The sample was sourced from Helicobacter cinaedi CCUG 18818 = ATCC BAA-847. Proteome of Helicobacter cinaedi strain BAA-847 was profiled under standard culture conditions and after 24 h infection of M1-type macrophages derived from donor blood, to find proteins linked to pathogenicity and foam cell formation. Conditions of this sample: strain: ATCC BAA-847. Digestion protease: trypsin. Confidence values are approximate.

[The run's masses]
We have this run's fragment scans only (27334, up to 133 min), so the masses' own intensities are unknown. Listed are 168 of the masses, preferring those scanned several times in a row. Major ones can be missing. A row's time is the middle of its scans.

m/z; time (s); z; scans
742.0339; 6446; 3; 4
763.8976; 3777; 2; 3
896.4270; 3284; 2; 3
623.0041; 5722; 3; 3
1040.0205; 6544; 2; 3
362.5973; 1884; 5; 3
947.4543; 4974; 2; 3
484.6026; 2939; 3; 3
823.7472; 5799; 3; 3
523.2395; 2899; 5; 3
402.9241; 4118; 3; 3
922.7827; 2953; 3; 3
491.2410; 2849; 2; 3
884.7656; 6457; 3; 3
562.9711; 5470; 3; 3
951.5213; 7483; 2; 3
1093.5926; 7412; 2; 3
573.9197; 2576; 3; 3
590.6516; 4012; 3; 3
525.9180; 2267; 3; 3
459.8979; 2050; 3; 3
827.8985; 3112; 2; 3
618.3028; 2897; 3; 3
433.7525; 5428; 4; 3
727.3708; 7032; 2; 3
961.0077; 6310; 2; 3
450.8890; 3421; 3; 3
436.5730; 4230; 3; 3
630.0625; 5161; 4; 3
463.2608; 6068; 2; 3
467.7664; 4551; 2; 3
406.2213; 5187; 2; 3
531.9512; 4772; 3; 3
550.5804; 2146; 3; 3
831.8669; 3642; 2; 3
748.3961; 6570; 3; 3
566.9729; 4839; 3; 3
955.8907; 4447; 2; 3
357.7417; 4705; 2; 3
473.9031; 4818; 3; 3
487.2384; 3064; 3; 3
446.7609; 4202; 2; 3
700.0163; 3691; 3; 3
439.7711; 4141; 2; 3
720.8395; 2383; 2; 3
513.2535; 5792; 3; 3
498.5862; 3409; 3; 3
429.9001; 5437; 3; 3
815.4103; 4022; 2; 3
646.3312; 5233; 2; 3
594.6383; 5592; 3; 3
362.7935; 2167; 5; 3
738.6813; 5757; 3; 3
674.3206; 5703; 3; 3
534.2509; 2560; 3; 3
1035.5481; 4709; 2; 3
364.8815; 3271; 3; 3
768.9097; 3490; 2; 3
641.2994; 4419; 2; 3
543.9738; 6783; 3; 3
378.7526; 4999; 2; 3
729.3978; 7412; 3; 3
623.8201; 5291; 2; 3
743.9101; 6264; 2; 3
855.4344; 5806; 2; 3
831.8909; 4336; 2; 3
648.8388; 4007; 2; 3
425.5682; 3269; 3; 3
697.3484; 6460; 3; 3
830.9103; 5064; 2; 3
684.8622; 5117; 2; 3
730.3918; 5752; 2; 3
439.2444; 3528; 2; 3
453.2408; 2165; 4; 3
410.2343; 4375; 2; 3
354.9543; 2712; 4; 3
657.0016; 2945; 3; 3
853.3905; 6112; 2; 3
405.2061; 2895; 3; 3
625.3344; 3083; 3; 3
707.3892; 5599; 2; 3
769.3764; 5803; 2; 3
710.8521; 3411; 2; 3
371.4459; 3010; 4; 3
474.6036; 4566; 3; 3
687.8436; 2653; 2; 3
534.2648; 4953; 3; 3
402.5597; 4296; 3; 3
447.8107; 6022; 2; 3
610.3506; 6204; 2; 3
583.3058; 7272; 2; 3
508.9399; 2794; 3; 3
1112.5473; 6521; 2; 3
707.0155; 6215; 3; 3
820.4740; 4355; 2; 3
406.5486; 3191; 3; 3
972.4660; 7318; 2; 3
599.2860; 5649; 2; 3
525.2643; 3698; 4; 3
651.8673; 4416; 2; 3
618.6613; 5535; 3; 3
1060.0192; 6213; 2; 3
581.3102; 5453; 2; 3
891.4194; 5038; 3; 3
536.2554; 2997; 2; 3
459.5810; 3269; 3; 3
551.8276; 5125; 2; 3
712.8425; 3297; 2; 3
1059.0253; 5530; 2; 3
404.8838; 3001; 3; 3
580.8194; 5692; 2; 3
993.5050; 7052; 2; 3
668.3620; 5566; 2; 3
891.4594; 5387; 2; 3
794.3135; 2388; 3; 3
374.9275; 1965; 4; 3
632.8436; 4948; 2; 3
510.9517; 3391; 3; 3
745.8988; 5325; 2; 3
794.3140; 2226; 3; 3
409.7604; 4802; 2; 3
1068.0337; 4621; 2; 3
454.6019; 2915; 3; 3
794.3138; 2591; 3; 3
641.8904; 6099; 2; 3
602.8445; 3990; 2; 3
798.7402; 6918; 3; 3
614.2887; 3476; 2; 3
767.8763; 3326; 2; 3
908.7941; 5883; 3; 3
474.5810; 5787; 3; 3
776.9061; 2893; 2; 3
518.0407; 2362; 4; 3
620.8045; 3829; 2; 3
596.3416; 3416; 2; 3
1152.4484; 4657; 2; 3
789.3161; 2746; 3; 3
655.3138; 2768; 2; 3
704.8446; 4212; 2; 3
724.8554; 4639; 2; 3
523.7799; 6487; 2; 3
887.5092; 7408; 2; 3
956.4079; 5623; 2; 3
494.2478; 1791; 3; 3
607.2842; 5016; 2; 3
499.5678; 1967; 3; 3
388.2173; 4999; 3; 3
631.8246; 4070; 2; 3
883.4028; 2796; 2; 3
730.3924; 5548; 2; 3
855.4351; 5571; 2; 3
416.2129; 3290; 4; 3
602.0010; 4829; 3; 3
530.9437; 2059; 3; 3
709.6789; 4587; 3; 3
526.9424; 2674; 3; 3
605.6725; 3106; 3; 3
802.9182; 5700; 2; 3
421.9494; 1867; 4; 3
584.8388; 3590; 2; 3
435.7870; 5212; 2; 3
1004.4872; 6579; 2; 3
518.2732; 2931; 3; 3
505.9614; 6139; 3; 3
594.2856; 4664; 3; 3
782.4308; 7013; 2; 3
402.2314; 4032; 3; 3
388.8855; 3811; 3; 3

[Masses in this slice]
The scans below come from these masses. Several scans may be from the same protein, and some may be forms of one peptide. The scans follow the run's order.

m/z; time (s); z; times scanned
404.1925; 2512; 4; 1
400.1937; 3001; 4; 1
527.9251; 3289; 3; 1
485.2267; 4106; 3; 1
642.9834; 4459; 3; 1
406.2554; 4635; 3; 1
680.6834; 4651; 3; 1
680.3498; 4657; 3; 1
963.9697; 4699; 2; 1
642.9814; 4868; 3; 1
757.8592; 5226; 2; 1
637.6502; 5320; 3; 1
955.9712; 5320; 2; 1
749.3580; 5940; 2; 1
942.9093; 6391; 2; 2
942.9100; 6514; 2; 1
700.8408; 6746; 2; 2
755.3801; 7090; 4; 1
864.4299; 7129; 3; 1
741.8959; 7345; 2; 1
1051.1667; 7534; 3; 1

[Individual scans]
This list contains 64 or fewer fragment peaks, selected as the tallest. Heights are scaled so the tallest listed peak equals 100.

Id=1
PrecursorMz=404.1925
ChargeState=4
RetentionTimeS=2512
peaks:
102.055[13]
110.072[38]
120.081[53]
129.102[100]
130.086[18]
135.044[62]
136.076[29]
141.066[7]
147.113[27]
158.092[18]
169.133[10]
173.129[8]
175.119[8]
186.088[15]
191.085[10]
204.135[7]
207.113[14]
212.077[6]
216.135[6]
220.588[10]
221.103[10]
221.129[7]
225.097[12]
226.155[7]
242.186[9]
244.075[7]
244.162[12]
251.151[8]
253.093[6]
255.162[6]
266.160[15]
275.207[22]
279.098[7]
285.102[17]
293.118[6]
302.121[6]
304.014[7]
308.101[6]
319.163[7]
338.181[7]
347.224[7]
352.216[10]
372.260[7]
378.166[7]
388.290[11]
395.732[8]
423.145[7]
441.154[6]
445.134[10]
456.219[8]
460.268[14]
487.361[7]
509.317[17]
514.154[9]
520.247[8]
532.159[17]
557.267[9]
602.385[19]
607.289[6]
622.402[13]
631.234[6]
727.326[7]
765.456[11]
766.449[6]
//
What it could be: {"M(+15.99)HC(+57.02)SVM(+15.99)AYDVIKK": "99%"}
Protein: Nitrogen fixation protein NifU (HCBAA847_0472, A0AAI8MLA6)
Peak labels: 129.102 is y1-H2O; 110.072 is H immonium; 136.076 is Y immonium; 147.113 is y1; 275.207 is y2; 602.385 is y5; 130.086 is y1-NH3; 532.159 is b4; 285.102 is b2; 388.290 is y3; 765.456 is y6; 221.103 is b2-CH4SO; 445.134 is b3; 514.154 is b4-H2O; 487.361 is y4; 378.166 is internal YDV; 631.234 is b5

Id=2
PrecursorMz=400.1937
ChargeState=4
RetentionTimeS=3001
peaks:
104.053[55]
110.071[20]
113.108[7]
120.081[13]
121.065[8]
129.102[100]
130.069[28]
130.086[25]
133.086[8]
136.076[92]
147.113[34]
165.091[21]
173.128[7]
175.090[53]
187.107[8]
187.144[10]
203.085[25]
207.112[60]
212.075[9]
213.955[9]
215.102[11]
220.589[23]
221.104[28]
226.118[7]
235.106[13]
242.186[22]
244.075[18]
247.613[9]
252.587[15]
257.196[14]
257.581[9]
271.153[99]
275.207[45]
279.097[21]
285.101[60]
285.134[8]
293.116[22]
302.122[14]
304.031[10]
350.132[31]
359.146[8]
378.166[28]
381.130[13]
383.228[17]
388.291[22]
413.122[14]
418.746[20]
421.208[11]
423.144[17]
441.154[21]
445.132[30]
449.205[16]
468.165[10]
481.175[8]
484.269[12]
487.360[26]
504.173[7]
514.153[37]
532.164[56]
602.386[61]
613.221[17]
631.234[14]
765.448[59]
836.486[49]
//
Against scan 1, the neutral mass is about 16.00 Da lighter. The peaks in common include scan 1's b4, b5, y1, y2, y3, y4, y5 and y6.
What it could be: {"M(+15.99)HC(+57.02)SVMAYDVIKK": "99%"}
Protein: Nitrogen fixation protein NifU (HCBAA847_0472, A0AAI8MLA6)
Peak labels: 129.102 is y1-H2O; 136.076 is Y immonium; 602.386 is y5; 207.112 is internal AY-CO; 285.101 is b2; 765.448 is y6; 532.164 is b4; 104.053 is M immonium; 175.090 is internal MA-CO; 836.486 is y7; 275.207 is y2; 514.153 is b4-H2O; 147.113 is y1; 350.132 is internal AYD; 445.132 is b3; 221.104 is b2-CH4SO; 378.166 is internal YDV; 487.360 is y4; 203.085 is internal MA; 130.086 is y1-NH3; 388.291 is y3; 242.186 is internal IK; 279.097 is internal YD; 110.071 is H immonium; 418.746 is y7++; 383.228 is y6++; 613.221 is b5-H2O; 449.205 is internal AYDV; 631.234 is b5; 257.196 is y2-H2O; 381.130 is b3-CH4SO; 235.106 is internal AY; 484.269 is y8++; 215.102 is internal DV; 468.165 is b4-CH4SO; 257.581 is b4-H2O++; 481.175 is internal MAYD; 187.107 is internal SV; 504.173 is a4

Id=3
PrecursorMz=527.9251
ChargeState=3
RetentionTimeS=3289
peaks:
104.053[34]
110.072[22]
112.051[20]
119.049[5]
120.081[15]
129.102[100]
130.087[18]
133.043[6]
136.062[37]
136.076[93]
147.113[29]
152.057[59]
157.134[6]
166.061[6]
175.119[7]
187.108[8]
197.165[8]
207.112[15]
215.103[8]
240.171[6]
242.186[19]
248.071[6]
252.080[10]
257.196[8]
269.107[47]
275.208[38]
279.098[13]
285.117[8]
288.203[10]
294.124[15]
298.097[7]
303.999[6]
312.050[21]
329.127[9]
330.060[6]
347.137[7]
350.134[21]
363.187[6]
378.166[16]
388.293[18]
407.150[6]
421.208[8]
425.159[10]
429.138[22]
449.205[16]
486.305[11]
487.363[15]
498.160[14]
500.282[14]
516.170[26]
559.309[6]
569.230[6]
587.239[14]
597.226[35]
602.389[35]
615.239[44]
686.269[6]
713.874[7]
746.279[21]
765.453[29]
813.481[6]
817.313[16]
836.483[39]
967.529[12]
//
Against scan 2, the neutral mass is about 15.99 Da lighter. Recurring here: scan 2's y1, y2, y3, y4, y5, y6 and y7. Moved by the same mass: that scan's b2 to 269.107, b3 to 429.138, b4 to 516.170, b5 to 615.239.
What it could be: {"MHC(+57.02)SVMAYDVIKK": "99%"}
Protein: Nitrogen fixation protein NifU (HCBAA847_0472, A0AAI8MLA6)
Peak labels: 129.102 is y1-H2O; 136.076 is Y immonium; 269.107 is b2; 615.239 is b5; 836.483 is y7; 275.208 is y2; 597.226 is b5-H2O; 602.389 is y5; 104.053 is M immonium; 147.113 is y1; 765.453 is y6; 516.170 is b4; 429.138 is b3; 110.072 is H immonium; 350.134 is internal AYD; 746.279 is b6; 242.186 is internal IK; 388.293 is y3; 130.087 is y1-NH3; 378.166 is internal YDV; 449.205 is internal AYDV; 817.313 is b7; 487.363 is y4; 587.239 is a5; 498.160 is b4-H2O; 279.098 is internal YD; 967.529 is y8; 329.127 is internal C(+57.02)SV-H2O; 257.196 is y2-H2O; 215.103 is internal DV; 187.108 is internal SV; 347.137 is internal C(+57.02)SV; 298.097 is internal HC(+57.02); 248.071 is internal C(+57.02)S; 133.043 is C(cam) immonium

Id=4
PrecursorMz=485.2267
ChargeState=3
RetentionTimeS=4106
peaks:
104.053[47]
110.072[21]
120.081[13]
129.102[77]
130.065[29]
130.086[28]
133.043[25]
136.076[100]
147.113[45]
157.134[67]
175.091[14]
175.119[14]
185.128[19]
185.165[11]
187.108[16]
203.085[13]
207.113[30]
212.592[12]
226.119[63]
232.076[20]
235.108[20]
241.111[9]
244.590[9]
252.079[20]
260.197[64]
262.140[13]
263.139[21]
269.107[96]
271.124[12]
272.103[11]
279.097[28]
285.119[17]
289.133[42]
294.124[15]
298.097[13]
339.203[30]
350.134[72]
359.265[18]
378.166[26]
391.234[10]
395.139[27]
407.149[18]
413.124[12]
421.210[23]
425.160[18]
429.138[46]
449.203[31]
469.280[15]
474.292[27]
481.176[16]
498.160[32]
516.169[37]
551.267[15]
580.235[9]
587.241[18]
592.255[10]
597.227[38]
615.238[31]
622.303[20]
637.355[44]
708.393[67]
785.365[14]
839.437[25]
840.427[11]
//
Relative to scan 3, this peptide measures about 128.10 Da lighter. Shared peaks include that scan's b2, b3, b4, b5 and y1. Shifted by that mass: scan 3's y3 to 260.197 (y2 here), y4 to 359.265 (y3 here), y5 to 474.292 (y4 here), y6 to 637.355 (y5 here), y7 to 708.393 (y6 here).
What it could be: {"MHC(+57.02)SVMAYDVIK": "99%"}
Protein: Nitrogen fixation protein NifU (HCBAA847_0472, A0AAI8MLA6)
Peak labels: 136.076 is Y immonium; 269.107 is b2; 129.102 is y1-H2O; 350.134 is internal AYD; 708.393 is y6; 260.197 is y2; 104.053 is M immonium; 429.138 is b3; 147.113 is y1; 637.355 is y5; 597.227 is b5-H2O; 516.169 is b4; 498.160 is b4-H2O; 615.238 is b5; 449.203 is internal AYDV; 207.113 is internal AY-CO; 279.097 is internal YD; 130.086 is y1-NH3; 474.292 is y4; 378.166 is internal YDV; 839.437 is y7; 133.043 is C(cam) immonium; 110.072 is H immonium; 235.108 is internal AY; 359.265 is y3; 587.241 is a5; 187.108 is internal SV; 481.176 is internal MAYD; 175.091 is internal MA-CO; 298.097 is internal HC(+57.02); 203.085 is internal MA; 241.111 is a2

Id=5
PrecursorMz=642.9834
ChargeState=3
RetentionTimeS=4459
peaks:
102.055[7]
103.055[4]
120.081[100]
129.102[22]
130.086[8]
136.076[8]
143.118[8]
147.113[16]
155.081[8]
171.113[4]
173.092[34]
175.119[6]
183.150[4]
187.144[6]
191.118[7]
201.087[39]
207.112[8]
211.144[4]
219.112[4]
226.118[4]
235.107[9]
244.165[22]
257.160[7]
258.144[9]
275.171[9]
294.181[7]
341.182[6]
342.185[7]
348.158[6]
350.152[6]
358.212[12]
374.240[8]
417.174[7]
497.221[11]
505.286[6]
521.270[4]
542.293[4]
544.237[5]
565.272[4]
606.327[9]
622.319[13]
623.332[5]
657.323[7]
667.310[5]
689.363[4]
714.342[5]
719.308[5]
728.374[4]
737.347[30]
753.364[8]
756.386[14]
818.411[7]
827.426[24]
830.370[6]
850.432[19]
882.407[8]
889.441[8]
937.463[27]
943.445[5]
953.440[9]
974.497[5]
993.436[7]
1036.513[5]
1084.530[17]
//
What it could be: {"VADKGGDIAFAEM(+15.99)TMVQK": "55%", "VADKGGDIAFAEMTM(+15.99)VQK": "45%"}
The peaks do not settle the modification site.
Protein: Nitrogen fixation protein NifU (HCBAA847_0472, A0AAI8MLA6)
Peak labels under the best match: 120.081 is F immonium; 827.426 is b9; 129.102 is y1-H2O; 147.113 is y1; 756.386 is b8; 953.440 is y8; 258.144 is a3; 275.171 is y2; 606.327 is y5; 753.364 is y6; 889.441 is y8-CH4SO; 374.240 is y3; 882.407 is y7; 143.118 is a2; 130.086 is y1-NH3; 102.055 is E immonium; 818.411 is y7-CH4SO; 257.160 is y2-H2O; 505.286 is y4; 348.158 is internal FAE; 974.497 is b10; 1036.513 is y9-CH4SO; 171.113 is b2; 689.363 is y6-CH4SO

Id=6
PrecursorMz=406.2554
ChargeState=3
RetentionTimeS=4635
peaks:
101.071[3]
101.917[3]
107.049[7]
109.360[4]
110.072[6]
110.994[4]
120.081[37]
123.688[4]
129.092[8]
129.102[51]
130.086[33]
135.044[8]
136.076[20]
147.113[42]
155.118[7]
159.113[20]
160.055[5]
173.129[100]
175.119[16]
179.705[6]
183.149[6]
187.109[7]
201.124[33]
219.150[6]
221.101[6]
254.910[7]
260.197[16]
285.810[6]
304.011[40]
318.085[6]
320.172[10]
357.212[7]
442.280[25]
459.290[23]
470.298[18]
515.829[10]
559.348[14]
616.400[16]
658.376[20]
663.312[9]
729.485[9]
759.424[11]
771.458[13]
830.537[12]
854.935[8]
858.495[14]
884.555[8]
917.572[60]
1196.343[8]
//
What it could be: {"VSLSTIKEVIK": "99%"}
Protein: Nitrogen fixation protein NifU (HCBAA847_0472, A0AAI8MLA6)
Peak labels: 917.572 is y8; 129.102 is y1-H2O; 147.113 is y1; 130.086 is y1-NH3; 459.290 is y8++; 159.113 is a2; 470.298 is y4-H2O; 260.197 is y2; 616.400 is y5; 858.495 is b8; 559.348 is y10++; 830.537 is y7; 515.829 is y9++; 729.485 is y6; 187.109 is b2; 357.212 is internal KEV

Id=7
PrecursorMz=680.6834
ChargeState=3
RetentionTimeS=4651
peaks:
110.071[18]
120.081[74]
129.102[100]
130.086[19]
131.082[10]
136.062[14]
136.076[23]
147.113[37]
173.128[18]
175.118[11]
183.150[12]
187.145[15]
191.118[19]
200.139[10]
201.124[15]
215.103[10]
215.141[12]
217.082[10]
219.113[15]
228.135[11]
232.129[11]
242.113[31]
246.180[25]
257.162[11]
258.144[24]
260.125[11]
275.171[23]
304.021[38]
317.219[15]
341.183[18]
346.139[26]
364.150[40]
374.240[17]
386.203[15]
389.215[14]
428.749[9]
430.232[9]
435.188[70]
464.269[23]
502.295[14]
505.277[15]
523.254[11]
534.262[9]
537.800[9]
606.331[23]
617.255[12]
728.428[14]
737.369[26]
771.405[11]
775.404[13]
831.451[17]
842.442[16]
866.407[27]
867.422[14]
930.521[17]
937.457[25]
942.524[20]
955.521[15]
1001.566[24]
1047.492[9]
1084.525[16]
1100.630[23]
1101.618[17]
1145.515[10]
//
What it could be: {"KVADKGGDIAFAEMTMVQK with an M+1 precursor": "98%"}
Protein: Nitrogen fixation protein NifU (HCBAA847_0472, A0AAI8MLA6)
Peak labels: 129.102 is y1-H2O; 120.081 is F immonium; 147.113 is y1; 866.407 is y7; 737.369 is y6; 937.457 is y8; 258.144 is y2-NH3; 275.171 is y2; 606.331 is y5; 130.086 is y1-NH3; 374.240 is y3; 1084.525 is y9; 955.521 is b10; 386.203 is b8++; 505.277 is y4; 771.405 is b8; 257.162 is y2-H2O

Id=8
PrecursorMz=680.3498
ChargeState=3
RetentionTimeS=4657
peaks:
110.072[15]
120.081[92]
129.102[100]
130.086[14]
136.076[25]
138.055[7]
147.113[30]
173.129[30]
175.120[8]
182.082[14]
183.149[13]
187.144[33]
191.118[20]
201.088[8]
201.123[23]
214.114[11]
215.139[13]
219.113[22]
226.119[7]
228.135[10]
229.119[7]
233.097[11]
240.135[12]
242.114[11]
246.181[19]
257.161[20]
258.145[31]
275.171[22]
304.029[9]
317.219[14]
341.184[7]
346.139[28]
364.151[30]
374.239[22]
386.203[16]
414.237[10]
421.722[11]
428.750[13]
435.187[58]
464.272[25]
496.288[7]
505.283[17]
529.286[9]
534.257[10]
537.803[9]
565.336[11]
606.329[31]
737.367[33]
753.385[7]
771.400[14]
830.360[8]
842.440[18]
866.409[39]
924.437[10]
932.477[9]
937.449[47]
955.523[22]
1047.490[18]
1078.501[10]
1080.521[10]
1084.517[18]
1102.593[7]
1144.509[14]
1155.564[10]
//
What it could be: {"KVADKGGDIAFAEMTMVQK": "99%"}
Protein: Nitrogen fixation protein NifU (HCBAA847_0472, A0AAI8MLA6)
Peak labels: 129.102 is y1-H2O; 120.081 is F immonium; 937.449 is y8; 866.409 is y7; 737.367 is y6; 258.145 is y2-NH3; 606.329 is y5; 147.113 is y1; 275.171 is y2; 374.239 is y3; 955.523 is b10; 257.161 is y2-H2O; 1084.517 is y9; 505.283 is y4; 386.203 is b8++; 130.086 is y1-NH3; 771.400 is b8; 1155.564 is y10; 414.237 is b4; 534.257 is y9-NH3++; 753.385 is b8-H2O; 1102.593 is b11

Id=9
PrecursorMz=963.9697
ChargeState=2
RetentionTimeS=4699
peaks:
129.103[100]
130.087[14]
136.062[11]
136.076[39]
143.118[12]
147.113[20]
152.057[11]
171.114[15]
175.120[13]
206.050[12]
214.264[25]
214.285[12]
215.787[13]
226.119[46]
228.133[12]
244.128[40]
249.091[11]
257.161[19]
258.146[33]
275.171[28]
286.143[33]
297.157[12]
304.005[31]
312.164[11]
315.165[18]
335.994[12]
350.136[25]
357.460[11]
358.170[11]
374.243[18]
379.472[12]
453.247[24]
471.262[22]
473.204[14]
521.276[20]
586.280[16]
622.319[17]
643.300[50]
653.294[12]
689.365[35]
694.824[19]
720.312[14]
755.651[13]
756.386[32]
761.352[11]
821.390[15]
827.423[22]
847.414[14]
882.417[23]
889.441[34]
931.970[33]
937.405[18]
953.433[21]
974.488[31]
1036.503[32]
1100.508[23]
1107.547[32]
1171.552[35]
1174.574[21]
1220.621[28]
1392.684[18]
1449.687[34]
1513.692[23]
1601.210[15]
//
Compared with scan 8, this peptide measures about 112.10 Da lighter. The peaks in common include that scan's y1, y2 and y3.
What it could be: {"VADKGGDIAFAEMTM(+15.99)VQK": "98%"}
Protein: Nitrogen fixation protein NifU (HCBAA847_0472, A0AAI8MLA6)
Peak labels: 129.103 is y1-H2O; 643.300 is b7; 244.128 is internal DK; 1171.552 is y10; 689.365 is y6-CH4SO; 889.441 is y8-CH4SO; 931.970 is parent-CH4SO++; 286.143 is b3; 258.146 is a3; 756.386 is b8; 1107.547 is y10-CH4SO; 974.488 is b10; 275.171 is y2; 453.247 is b5-H2O; 1100.508 is y9; 882.417 is y7; 1513.692 is y14; 471.262 is b5; 827.423 is b9; 1174.574 is b12; 953.433 is y8; 147.113 is y1; 521.276 is y4; 257.161 is y2-H2O; 694.824 is b14-H2O++; 315.165 is internal ADK; 374.243 is y3; 1392.684 is y13-CH4SO; 622.319 is y5; 586.280 is y10++; 171.114 is b2; 821.390 is y15++; 130.087 is y1-NH3; 228.133 is internal VQ; 143.118 is a2; 358.170 is internal DKGG; 249.091 is internal TM(+15.99)

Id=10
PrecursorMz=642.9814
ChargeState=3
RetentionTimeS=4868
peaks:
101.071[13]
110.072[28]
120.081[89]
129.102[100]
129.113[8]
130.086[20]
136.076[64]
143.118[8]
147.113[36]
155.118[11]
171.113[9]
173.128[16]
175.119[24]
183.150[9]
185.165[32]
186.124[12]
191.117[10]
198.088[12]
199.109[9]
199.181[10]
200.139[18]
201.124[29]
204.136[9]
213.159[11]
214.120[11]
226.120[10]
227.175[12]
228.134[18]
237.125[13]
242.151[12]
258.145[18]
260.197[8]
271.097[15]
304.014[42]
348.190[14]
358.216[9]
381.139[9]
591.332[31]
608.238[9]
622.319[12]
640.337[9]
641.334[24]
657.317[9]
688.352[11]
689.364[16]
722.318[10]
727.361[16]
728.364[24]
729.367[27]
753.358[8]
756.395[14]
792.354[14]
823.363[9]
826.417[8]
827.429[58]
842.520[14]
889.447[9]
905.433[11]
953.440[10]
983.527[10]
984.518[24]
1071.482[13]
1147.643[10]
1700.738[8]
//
Same neutral mass as scan 9, at another charge, but 3 min later. Shared peaks include that scan's b2, b8, b9, y1, y5 and y8.
What it could be: {"VADKGGDIAFAEMTM(+15.99)VQK": "85%"}
Protein: Nitrogen fixation protein NifU (HCBAA847_0472, A0AAI8MLA6)
Peak labels: 129.102 is y1-H2O; 120.081 is F immonium; 827.429 is b9; 147.113 is y1; 130.086 is y1-NH3; 258.145 is a3; 689.364 is y6-CH4SO; 756.395 is b8; 101.071 is Q immonium; 622.319 is y5; 905.433 is y17-H2O++; 953.440 is y8; 889.447 is y8-CH4SO; 199.109 is b4-NH3++; 171.113 is b2; 753.358 is y6; 143.118 is a2

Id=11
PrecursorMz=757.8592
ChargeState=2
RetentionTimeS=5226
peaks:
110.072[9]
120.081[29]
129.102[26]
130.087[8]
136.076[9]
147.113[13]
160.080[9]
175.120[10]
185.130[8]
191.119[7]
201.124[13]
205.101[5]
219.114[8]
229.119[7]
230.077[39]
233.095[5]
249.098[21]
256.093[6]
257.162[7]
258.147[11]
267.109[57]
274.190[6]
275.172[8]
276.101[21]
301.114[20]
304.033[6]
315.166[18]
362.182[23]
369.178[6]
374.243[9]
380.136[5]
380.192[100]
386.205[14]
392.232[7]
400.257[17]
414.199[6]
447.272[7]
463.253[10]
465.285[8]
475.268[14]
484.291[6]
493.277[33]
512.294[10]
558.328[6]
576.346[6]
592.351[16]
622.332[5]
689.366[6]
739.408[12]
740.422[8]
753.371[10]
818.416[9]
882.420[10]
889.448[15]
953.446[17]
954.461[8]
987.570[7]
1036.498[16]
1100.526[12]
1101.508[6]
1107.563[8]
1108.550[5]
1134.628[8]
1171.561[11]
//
What it could be: {"GGDIAFAEMTM(+15.99)VQK with an M+1 precursor": "90%", "GGDIAFAEM(+15.99)TMVQK with an M+1 precursor": "10%"}
The peaks do not settle the modification site.
Protein: Nitrogen fixation protein NifU (HCBAA847_0472, A0AAI8MLA6)
Peak labels under the best match: 230.077 is b3; 120.081 is F immonium; 129.102 is y1-H2O; 953.446 is y8; 889.448 is y8-CH4SO; 386.205 is a5; 147.113 is y1; 1100.526 is y9; 1171.561 is y10; 258.147 is y2-NH3; 753.371 is y6; 882.420 is y7; 374.243 is y3; 818.416 is y7-CH4SO; 1107.563 is y10-CH4SO; 275.172 is y2; 130.087 is y1-NH3; 257.162 is y2-H2O; 558.328 is y5-CH4SO; 689.366 is y6-CH4SO; 414.199 is b5; 380.136 is internal MTM(+15.99); 622.332 is y5

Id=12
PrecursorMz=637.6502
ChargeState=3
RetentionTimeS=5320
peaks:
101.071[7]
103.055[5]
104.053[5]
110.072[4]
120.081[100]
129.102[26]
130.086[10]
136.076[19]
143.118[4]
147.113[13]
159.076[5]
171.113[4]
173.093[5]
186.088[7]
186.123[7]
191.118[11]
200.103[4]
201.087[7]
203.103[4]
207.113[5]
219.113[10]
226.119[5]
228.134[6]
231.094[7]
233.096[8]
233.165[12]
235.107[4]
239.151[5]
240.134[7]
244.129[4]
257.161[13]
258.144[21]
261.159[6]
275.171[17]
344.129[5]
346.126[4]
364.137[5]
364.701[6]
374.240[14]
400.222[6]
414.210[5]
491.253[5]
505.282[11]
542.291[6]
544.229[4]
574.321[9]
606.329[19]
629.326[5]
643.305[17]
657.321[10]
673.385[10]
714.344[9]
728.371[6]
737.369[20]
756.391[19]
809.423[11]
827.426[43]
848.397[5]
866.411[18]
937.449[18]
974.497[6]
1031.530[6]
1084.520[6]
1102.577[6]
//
Against scan 10, this peptide measures about 15.99 Da lighter. Shared peaks include scan 10's b2, b8, b9 and y1. Moved by the same mass: scan 10's y5 to 606.329, y6 to 737.369, y8 to 937.449.
What it could be: {"VADKGGDIAFAEMTMVQK": "99%"}
Protein: Nitrogen fixation protein NifU (HCBAA847_0472, A0AAI8MLA6)
Peak labels: 120.081 is F immonium; 827.426 is b9; 129.102 is y1-H2O; 258.144 is a3; 737.369 is y6; 606.329 is y5; 756.391 is b8; 866.411 is y7; 937.449 is y8; 643.305 is b7; 275.171 is y2; 374.240 is y3; 147.113 is y1; 257.161 is y2-H2O; 191.118 is internal AF-CO; 505.282 is y4; 809.423 is b9-H2O; 219.113 is internal AF; 130.086 is y1-NH3; 233.096 is internal MT; 201.087 is internal AE; 101.071 is Q immonium; 186.123 is internal KG; 974.497 is b10; 1084.520 is y9; 228.134 is internal VQ; 104.053 is M immonium; 173.093 is internal AE-CO; 848.397 is y7-H2O; 364.137 is internal MTM; 244.129 is internal DK; 346.126 is internal MTM-H2O; 143.118 is a2; 171.113 is b2

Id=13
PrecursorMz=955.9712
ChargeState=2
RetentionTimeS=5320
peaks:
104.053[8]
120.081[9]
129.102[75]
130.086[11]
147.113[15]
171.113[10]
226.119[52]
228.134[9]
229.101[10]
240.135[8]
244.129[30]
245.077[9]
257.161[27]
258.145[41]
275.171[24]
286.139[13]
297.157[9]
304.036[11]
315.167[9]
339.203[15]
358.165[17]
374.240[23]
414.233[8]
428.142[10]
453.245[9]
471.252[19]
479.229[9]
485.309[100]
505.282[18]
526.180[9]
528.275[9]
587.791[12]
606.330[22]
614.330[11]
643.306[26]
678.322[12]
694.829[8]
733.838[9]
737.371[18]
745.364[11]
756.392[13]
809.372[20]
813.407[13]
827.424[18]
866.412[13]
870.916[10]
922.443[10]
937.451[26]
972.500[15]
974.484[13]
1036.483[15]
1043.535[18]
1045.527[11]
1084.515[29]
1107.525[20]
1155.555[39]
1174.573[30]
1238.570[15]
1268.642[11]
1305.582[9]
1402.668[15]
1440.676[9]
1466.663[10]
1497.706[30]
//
The same neutral mass as scan 12, at another charge and at about the same time. The peaks in common include scan 12's y2, y3, y4, y5, y6, y7, y8 and y9.
What it could be: {"VADKGGDIAFAEMTMVQK": "99%"}
Protein: Nitrogen fixation protein NifU (HCBAA847_0472, A0AAI8MLA6)
Peak labels: 129.102 is y1-H2O; 258.145 is a3; 1155.555 is y10; 244.129 is internal DK; 1174.573 is b12; 1497.706 is y14; 1084.515 is y9; 257.161 is y2-H2O; 937.451 is y8; 643.306 is b7; 275.171 is y2; 374.240 is y3; 606.330 is y5; 471.252 is b5; 737.371 is y6; 505.282 is y4; 827.424 is b9; 147.113 is y1; 286.139 is b3; 756.392 is b8; 813.407 is y15++; 866.412 is y7; 974.484 is b10; 587.791 is b12++; 130.086 is y1-NH3; 1045.527 is b11; 1268.642 is y11; 171.113 is b2; 870.916 is y16++; 228.134 is internal VQ; 120.081 is F immonium; 315.167 is internal ADK; 1440.676 is y13; 528.275 is b6; 453.245 is b5-H2O; 414.233 is b4; 694.829 is b14-H2O++; 104.053 is M immonium
Probably mixed in: EDSNPMMANLMAQM(+15.99)GQK (2+), giving 245.077 is b2; 479.229 is y4; 678.322 is y6; 922.443 is y8; 1107.525 is y10; 1238.570 is y11; 1466.663 is y13

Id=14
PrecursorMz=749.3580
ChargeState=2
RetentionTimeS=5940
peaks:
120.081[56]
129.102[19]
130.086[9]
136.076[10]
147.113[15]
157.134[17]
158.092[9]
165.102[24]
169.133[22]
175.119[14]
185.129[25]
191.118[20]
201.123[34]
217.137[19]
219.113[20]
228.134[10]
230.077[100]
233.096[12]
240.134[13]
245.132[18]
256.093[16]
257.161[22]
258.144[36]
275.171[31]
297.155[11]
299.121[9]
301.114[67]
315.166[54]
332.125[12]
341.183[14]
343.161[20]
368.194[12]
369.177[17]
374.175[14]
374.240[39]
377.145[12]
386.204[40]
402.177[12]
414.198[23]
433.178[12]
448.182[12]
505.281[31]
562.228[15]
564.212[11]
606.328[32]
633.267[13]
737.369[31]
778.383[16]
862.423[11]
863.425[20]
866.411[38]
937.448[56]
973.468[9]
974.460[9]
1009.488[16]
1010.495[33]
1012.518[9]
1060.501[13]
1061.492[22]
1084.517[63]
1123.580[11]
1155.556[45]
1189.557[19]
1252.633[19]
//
Compared with scan 13, the neutral mass is about 413.23 Da lighter. Recurring here: that scan's y3, y4, y5, y6, y7, y8, y9 and y10. Moved by the same mass: that scan's b7 to 230.077 (b3 here), b8 to 343.161 (b4 here), b9 to 414.198 (b5 here).
What it could be: {"GGDIAFAEMTMVQK": "99%"}
Protein: Nitrogen fixation protein NifU (HCBAA847_0472, A0AAI8MLA6)
Peak labels: 230.077 is b3; 1084.517 is y9; 937.448 is y8; 120.081 is F immonium; 315.166 is a4; 1155.556 is y10; 386.204 is a5; 374.240 is y3; 866.411 is y7; 258.144 is y2-NH3; 606.328 is y5; 275.171 is y2; 505.281 is y4; 737.369 is y6; 185.129 is internal IA; 414.198 is b5; 257.161 is y2-H2O; 191.118 is internal AF-CO; 219.113 is internal AF; 343.161 is b4; 129.102 is y1-H2O; 157.134 is internal IA-CO; 147.113 is y1; 233.096 is internal MT; 433.178 is internal AEMT; 332.125 is internal AEM; 228.134 is internal VQ; 130.086 is y1-NH3

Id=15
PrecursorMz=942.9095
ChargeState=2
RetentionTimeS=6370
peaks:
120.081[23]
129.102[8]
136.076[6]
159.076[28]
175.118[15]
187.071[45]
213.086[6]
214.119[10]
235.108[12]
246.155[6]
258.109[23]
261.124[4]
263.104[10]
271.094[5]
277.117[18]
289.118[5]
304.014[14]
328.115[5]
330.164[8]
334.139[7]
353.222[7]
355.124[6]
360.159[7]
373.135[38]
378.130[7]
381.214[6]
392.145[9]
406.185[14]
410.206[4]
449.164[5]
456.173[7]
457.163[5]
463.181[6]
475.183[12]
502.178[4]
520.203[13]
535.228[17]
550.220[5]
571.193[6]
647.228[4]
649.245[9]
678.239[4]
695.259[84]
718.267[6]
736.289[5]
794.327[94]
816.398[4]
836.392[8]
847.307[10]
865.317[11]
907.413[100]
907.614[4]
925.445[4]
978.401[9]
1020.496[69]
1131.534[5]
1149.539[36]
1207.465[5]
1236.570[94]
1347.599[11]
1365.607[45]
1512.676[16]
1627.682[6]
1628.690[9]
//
What it could be: {"DAADFESEIIVC(+57.02)EC(+57.02)AR": "99%"}
Protein: Nitrogen fixation protein NifU (HCBAA847_0472, A0AAI8MLA6)
Peak labels: 907.413 is y7; 1236.570 is y10; 794.327 is y6; 695.259 is y5; 1020.496 is y8; 187.071 is b2; 1365.607 is y11; 373.135 is b4; 1149.539 is y9; 159.076 is a2; 258.109 is b3; 120.081 is F immonium; 277.117 is internal FE; 535.228 is y4; 1512.676 is y12; 175.118 is y1; 406.185 is y3; 520.203 is b5; 235.108 is internal DF-CO; 865.317 is b8; 1347.599 is y11-H2O; 263.104 is internal DF; 847.307 is b8-H2O; 392.145 is internal DFE; 649.245 is b6; 978.401 is b9; 330.164 is internal SEI; 334.139 is internal ADF; 355.124 is b4-H2O; 718.267 is b7-H2O; 463.181 is internal ADFE; 246.155 is y2; 1131.534 is y9-H2O; 678.239 is y5-NH3

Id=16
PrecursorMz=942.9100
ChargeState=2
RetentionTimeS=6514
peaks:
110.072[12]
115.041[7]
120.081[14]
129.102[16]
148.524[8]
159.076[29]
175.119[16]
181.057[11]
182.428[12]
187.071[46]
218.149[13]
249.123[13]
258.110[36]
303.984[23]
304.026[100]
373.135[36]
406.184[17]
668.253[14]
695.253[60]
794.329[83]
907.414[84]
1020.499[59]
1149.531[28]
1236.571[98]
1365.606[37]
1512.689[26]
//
The same precursor as scan 15, but 2 min later. Recurring here: that scan's y5, y6, y7, y8, y9, y10, y11 and y12.
What it could be: {"DAADFESEIIVC(+57.02)EC(+57.02)AR": "99%"}
Protein: Nitrogen fixation protein NifU (HCBAA847_0472, A0AAI8MLA6)
Peak labels: 1236.571 is y10; 907.414 is y7; 794.329 is y6; 695.253 is y5; 1020.499 is y8; 187.071 is b2; 1365.606 is y11; 373.135 is b4; 258.110 is b3; 159.076 is a2; 1149.531 is y9; 1512.689 is y12; 406.184 is y3; 175.119 is y1; 120.081 is F immonium

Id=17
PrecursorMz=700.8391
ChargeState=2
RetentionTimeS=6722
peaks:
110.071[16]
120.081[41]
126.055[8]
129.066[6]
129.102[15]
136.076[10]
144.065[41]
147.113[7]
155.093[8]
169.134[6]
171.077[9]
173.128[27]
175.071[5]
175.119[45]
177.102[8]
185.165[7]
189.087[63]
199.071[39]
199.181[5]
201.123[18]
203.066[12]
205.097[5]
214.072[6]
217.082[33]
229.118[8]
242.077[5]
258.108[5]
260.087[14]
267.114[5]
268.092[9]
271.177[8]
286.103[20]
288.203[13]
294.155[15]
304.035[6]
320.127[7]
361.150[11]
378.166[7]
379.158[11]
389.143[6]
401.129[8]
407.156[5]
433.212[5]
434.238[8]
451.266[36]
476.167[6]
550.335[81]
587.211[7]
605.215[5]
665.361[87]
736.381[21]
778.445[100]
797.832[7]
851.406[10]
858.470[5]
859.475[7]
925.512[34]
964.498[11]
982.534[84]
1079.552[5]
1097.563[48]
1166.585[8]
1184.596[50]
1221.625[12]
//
What it could be: {"DTSDGFIDVYIR": "99%"}
Protein: Nitrogen fixation protein NifU (HCBAA847_0472, A0AAI8MLA6)
Peak labels: 778.445 is y6; 665.361 is y5; 982.534 is y8; 550.335 is y4; 189.087 is a2; 1184.596 is y10; 1097.563 is y9; 175.119 is y1; 120.081 is F immonium; 199.071 is b2-H2O; 451.266 is y3; 925.512 is y7; 217.082 is b2; 286.103 is b3-H2O; 201.123 is internal ID-CO; 260.087 is internal SDG; 288.203 is y2; 203.066 is internal SD; 136.076 is Y immonium; 177.102 is internal GF-CO; 434.238 is y3-NH3; 229.118 is internal ID; 401.129 is b4-H2O; 1166.585 is y10-H2O; 271.177 is y2-NH3; 320.127 is internal DGF; 378.166 is internal DVY; 476.167 is b5; 242.077 is internal SDG-H2O; 205.097 is internal GF; 407.156 is internal SDGF; 605.215 is b6-H2O; 1079.552 is y9-H2O; 175.071 is internal SD-CO

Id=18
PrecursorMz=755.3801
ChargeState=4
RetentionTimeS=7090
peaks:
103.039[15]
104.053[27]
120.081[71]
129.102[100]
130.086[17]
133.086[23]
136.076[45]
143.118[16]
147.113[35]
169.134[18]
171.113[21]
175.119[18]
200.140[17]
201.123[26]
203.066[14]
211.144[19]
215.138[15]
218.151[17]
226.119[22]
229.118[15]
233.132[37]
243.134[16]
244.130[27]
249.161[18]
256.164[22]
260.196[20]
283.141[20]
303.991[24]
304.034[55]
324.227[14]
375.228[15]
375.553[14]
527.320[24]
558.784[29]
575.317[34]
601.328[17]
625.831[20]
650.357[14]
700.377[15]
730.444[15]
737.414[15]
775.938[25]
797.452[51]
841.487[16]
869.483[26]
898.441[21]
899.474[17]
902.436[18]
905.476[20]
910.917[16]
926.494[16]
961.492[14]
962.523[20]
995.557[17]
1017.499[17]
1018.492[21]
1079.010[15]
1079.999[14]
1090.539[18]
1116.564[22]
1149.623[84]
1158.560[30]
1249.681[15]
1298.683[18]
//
What it could be: {"AIDKVIDANIRPMLMMDGGDMEILDIK with an M+1 precursor": "65%", "AIDKVIDAN(+0.98)IRPMLMMDGGDMEILDIK": "25%"}
Deamidation and a 13C precursor both add about 1 Da.
Protein: Nitrogen fixation protein NifU (HCBAA847_0472, A0AAI8MLA6)
Peak labels under the best match: 129.102 is y1-H2O; 147.113 is y1; 104.053 is M immonium; 775.938 is b14++; 527.320 is b5; 260.196 is y2; 1090.539 is y10; 130.086 is y1-NH3; 1079.010 is b20++; 730.444 is y6; 375.228 is y3; 737.414 is b7-H2O

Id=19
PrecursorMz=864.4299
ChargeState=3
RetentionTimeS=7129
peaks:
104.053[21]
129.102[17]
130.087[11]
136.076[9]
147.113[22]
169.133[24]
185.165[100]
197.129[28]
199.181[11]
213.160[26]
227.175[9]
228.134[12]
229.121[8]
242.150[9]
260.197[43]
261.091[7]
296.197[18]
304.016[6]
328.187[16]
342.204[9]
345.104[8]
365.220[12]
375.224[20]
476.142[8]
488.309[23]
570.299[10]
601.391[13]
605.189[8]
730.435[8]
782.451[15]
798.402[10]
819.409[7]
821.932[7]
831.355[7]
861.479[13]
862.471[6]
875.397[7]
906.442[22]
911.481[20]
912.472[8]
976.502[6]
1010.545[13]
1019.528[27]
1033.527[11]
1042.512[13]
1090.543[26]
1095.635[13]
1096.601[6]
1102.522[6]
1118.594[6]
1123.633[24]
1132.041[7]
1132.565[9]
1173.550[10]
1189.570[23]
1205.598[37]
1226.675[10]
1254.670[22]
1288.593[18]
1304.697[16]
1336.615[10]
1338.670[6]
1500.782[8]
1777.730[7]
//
What it could be: {"VIDANIRPMLMMDGGDMEILDIK with an M+1 precursor": "99%"}
Protein: Nitrogen fixation protein NifU (HCBAA847_0472, A0AAI8MLA6)
Peak labels: 185.165 is a2; 260.197 is y2; 213.160 is b2; 1090.543 is y10; 1123.633 is b10; 488.309 is y4; 1189.570 is y21++; 147.113 is y1; 1254.670 is b11; 104.053 is M immonium; 375.224 is y3; 129.102 is y1-H2O; 328.187 is b3; 782.451 is b7; 1095.635 is a10; 601.391 is y5; 861.479 is y7; 1010.545 is b9; 228.134 is internal NI; 199.181 is internal IL-CO; 130.087 is y1-NH3; 1033.527 is y9; 1226.675 is a11; 1336.615 is y12; 342.204 is internal ILD; 227.175 is internal IL; 730.435 is y6; 345.104 is internal DGGD; 1132.041 is y20++; 261.091 is internal ME; 976.502 is y8; 862.471 is b8-NH3

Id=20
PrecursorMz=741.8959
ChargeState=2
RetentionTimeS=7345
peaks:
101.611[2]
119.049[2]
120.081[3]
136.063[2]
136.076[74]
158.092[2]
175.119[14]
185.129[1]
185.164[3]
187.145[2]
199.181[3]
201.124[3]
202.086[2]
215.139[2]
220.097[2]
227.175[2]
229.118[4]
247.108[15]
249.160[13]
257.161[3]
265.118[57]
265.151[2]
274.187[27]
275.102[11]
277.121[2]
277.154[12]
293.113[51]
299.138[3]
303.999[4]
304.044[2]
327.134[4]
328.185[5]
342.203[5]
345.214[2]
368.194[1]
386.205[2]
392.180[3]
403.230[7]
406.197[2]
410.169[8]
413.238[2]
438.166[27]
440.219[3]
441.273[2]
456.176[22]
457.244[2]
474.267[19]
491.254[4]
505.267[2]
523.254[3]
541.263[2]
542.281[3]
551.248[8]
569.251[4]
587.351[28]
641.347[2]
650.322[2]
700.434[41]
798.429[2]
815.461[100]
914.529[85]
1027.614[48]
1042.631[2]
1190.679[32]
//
What it could be: {"EYYLVDILAEVR": "99%"}
Protein: Nitrogen fixation protein NifU (HCBAA847_0472, A0AAI8MLA6)
Peak labels: 815.461 is y7; 914.529 is y8; 136.076 is Y immonium; 265.118 is a2; 293.113 is b2; 1027.614 is y9; 700.434 is y6; 1190.679 is y10; 587.351 is y5; 438.166 is b3-H2O; 274.187 is y2; 456.176 is b3; 474.267 is y4; 175.119 is y1; 249.160 is internal YL-CO; 277.154 is internal YL; 275.102 is b2-H2O; 551.248 is b4-H2O; 403.230 is y3; 328.185 is internal LVD; 342.203 is internal DIL; 327.134 is internal YY; 229.118 is internal DI; 299.138 is internal YY-CO; 257.161 is y2-NH3; 199.181 is internal IL-CO; 440.219 is internal YYL; 201.124 is internal DI-CO; 413.238 is internal DILA; 650.322 is b5-H2O; 798.429 is y7-NH3; 158.092 is y1-NH3; 457.244 is y4-NH3; 441.273 is internal LVDI; 386.205 is y3-NH3; 227.175 is internal IL; 185.129 is internal LA

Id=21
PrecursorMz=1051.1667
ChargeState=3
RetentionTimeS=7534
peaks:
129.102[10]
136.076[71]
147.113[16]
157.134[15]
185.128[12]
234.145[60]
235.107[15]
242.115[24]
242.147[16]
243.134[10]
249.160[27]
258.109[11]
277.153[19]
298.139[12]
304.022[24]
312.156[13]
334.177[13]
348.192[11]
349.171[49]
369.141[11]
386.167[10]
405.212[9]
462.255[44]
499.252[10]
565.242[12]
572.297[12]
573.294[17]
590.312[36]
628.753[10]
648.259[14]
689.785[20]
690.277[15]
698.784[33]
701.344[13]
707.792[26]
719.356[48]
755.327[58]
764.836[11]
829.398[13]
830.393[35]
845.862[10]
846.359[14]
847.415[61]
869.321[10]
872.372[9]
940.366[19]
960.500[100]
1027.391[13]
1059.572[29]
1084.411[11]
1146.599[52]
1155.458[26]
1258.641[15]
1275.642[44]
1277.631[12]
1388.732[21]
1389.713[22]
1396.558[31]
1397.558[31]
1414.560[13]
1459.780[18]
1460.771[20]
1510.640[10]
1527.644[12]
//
What it could be: {"YLGAC(+57.02)SGC(+57.02)ASGATGTLYAIESVLQEQLDSK with an M+2 precursor": "99%"}
Protein: Nitrogen fixation protein NifU (HCBAA847_0472, A0AAI8MLA6)
Peak labels: 960.500 is y8; 136.076 is Y immonium; 847.415 is y7; 234.145 is y2; 1146.599 is y10; 349.171 is y3; 719.356 is y6; 1275.642 is y11; 462.255 is y4; 590.312 is y5; 830.393 is y7-NH3; 1397.558 is b15-H2O M+1; 1396.558 is b15-H2O; 1059.572 is y9; 249.160 is a2; 1155.458 is b12; 1388.732 is y12; 940.366 is b9; 277.153 is b2; 1459.780 is y13; 573.294 is y5-NH3; 147.113 is y1; 157.134 is internal AI-CO; 235.107 is internal YA; 1027.391 is b10; 334.177 is b3; 829.398 is y7-H2O; 701.344 is y6-H2O; 1414.560 is b15; 565.242 is b5; 572.297 is y5-H2O; 185.128 is internal AI; 1527.644 is b16; 1084.411 is b11; 348.192 is internal LYA; 258.109 is internal QE; 869.321 is b8; 129.102 is y1-H2O; 386.167 is internal QEQ; 243.134 is internal IE; 499.252 is internal LQEQ; 405.212 is b4

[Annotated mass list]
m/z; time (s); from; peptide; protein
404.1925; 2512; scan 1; M(+15.99)HC(+57.02)SVM(+15.99)AYDVIKK; Nitrogen fixation protein NifU (A0AAI8MLA6)
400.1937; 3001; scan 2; M(+15.99)HC(+57.02)SVMAYDVIKK; Nitrogen fixation protein NifU (A0AAI8MLA6)
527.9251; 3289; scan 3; MHC(+57.02)SVMAYDVIKK; Nitrogen fixation protein NifU (A0AAI8MLA6)
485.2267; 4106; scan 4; MHC(+57.02)SVMAYDVIK; Nitrogen fixation protein NifU (A0AAI8MLA6)
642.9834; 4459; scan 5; VADKGGDIAFAEM(+15.99)TMVQK (site uncertain); Nitrogen fixation protein NifU (A0AAI8MLA6)
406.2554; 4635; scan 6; VSLSTIKEVIK; Nitrogen fixation protein NifU (A0AAI8MLA6)
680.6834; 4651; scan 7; KVADKGGDIAFAEMTMVQK with an M+1 precursor; Nitrogen fixation protein NifU (A0AAI8MLA6)
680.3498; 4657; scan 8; KVADKGGDIAFAEMTMVQK; Nitrogen fixation protein NifU (A0AAI8MLA6)
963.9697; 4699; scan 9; VADKGGDIAFAEMTM(+15.99)VQK; Nitrogen fixation protein NifU (A0AAI8MLA6)
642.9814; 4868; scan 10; VADKGGDIAFAEMTM(+15.99)VQK; Nitrogen fixation protein NifU (A0AAI8MLA6)
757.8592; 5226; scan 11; GGDIAFAEMTM(+15.99)VQK with an M+1 precursor (site uncertain); Nitrogen fixation protein NifU (A0AAI8MLA6)
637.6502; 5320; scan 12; VADKGGDIAFAEMTMVQK; Nitrogen fixation protein NifU (A0AAI8MLA6)
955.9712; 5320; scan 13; VADKGGDIAFAEMTMVQK; Nitrogen fixation protein NifU (A0AAI8MLA6)
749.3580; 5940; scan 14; GGDIAFAEMTMVQK; Nitrogen fixation protein NifU (A0AAI8MLA6)
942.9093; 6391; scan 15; DAADFESEIIVC(+57.02)EC(+57.02)AR; Nitrogen fixation protein NifU (A0AAI8MLA6)
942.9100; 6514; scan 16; DAADFESEIIVC(+57.02)EC(+57.02)AR; Nitrogen fixation protein NifU (A0AAI8MLA6)
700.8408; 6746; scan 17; DTSDGFIDVYIR; Nitrogen fixation protein NifU (A0AAI8MLA6)
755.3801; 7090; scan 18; AIDKVIDANIRPMLMMDGGDMEILDIK with an M+1 precursor (uncertain); Nitrogen fixation protein NifU (A0AAI8MLA6)
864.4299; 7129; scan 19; VIDANIRPMLMMDGGDMEILDIK with an M+1 precursor; Nitrogen fixation protein NifU (A0AAI8MLA6)
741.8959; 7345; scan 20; EYYLVDILAEVR; Nitrogen fixation protein NifU (A0AAI8MLA6)
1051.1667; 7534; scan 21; YLGAC(+57.02)SGC(+57.02)ASGATGTLYAIESVLQEQLDSK with an M+2 precursor; Nitrogen fixation protein NifU (A0AAI8MLA6)

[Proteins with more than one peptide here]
- Scans 1, 2, 3, 4, 5, 6, 7, 8, 9, 10, 11, 12, 13, 14, 15, 16, 17, 18, 19, 20 and 21: 12 peptides of Nitrogen fixation protein NifU (HCBAA847_0472, A0AAI8MLA6). These scans cover residues 128-140, 149-175, 208-219, 229-247 and 250-318 of its 324 residues.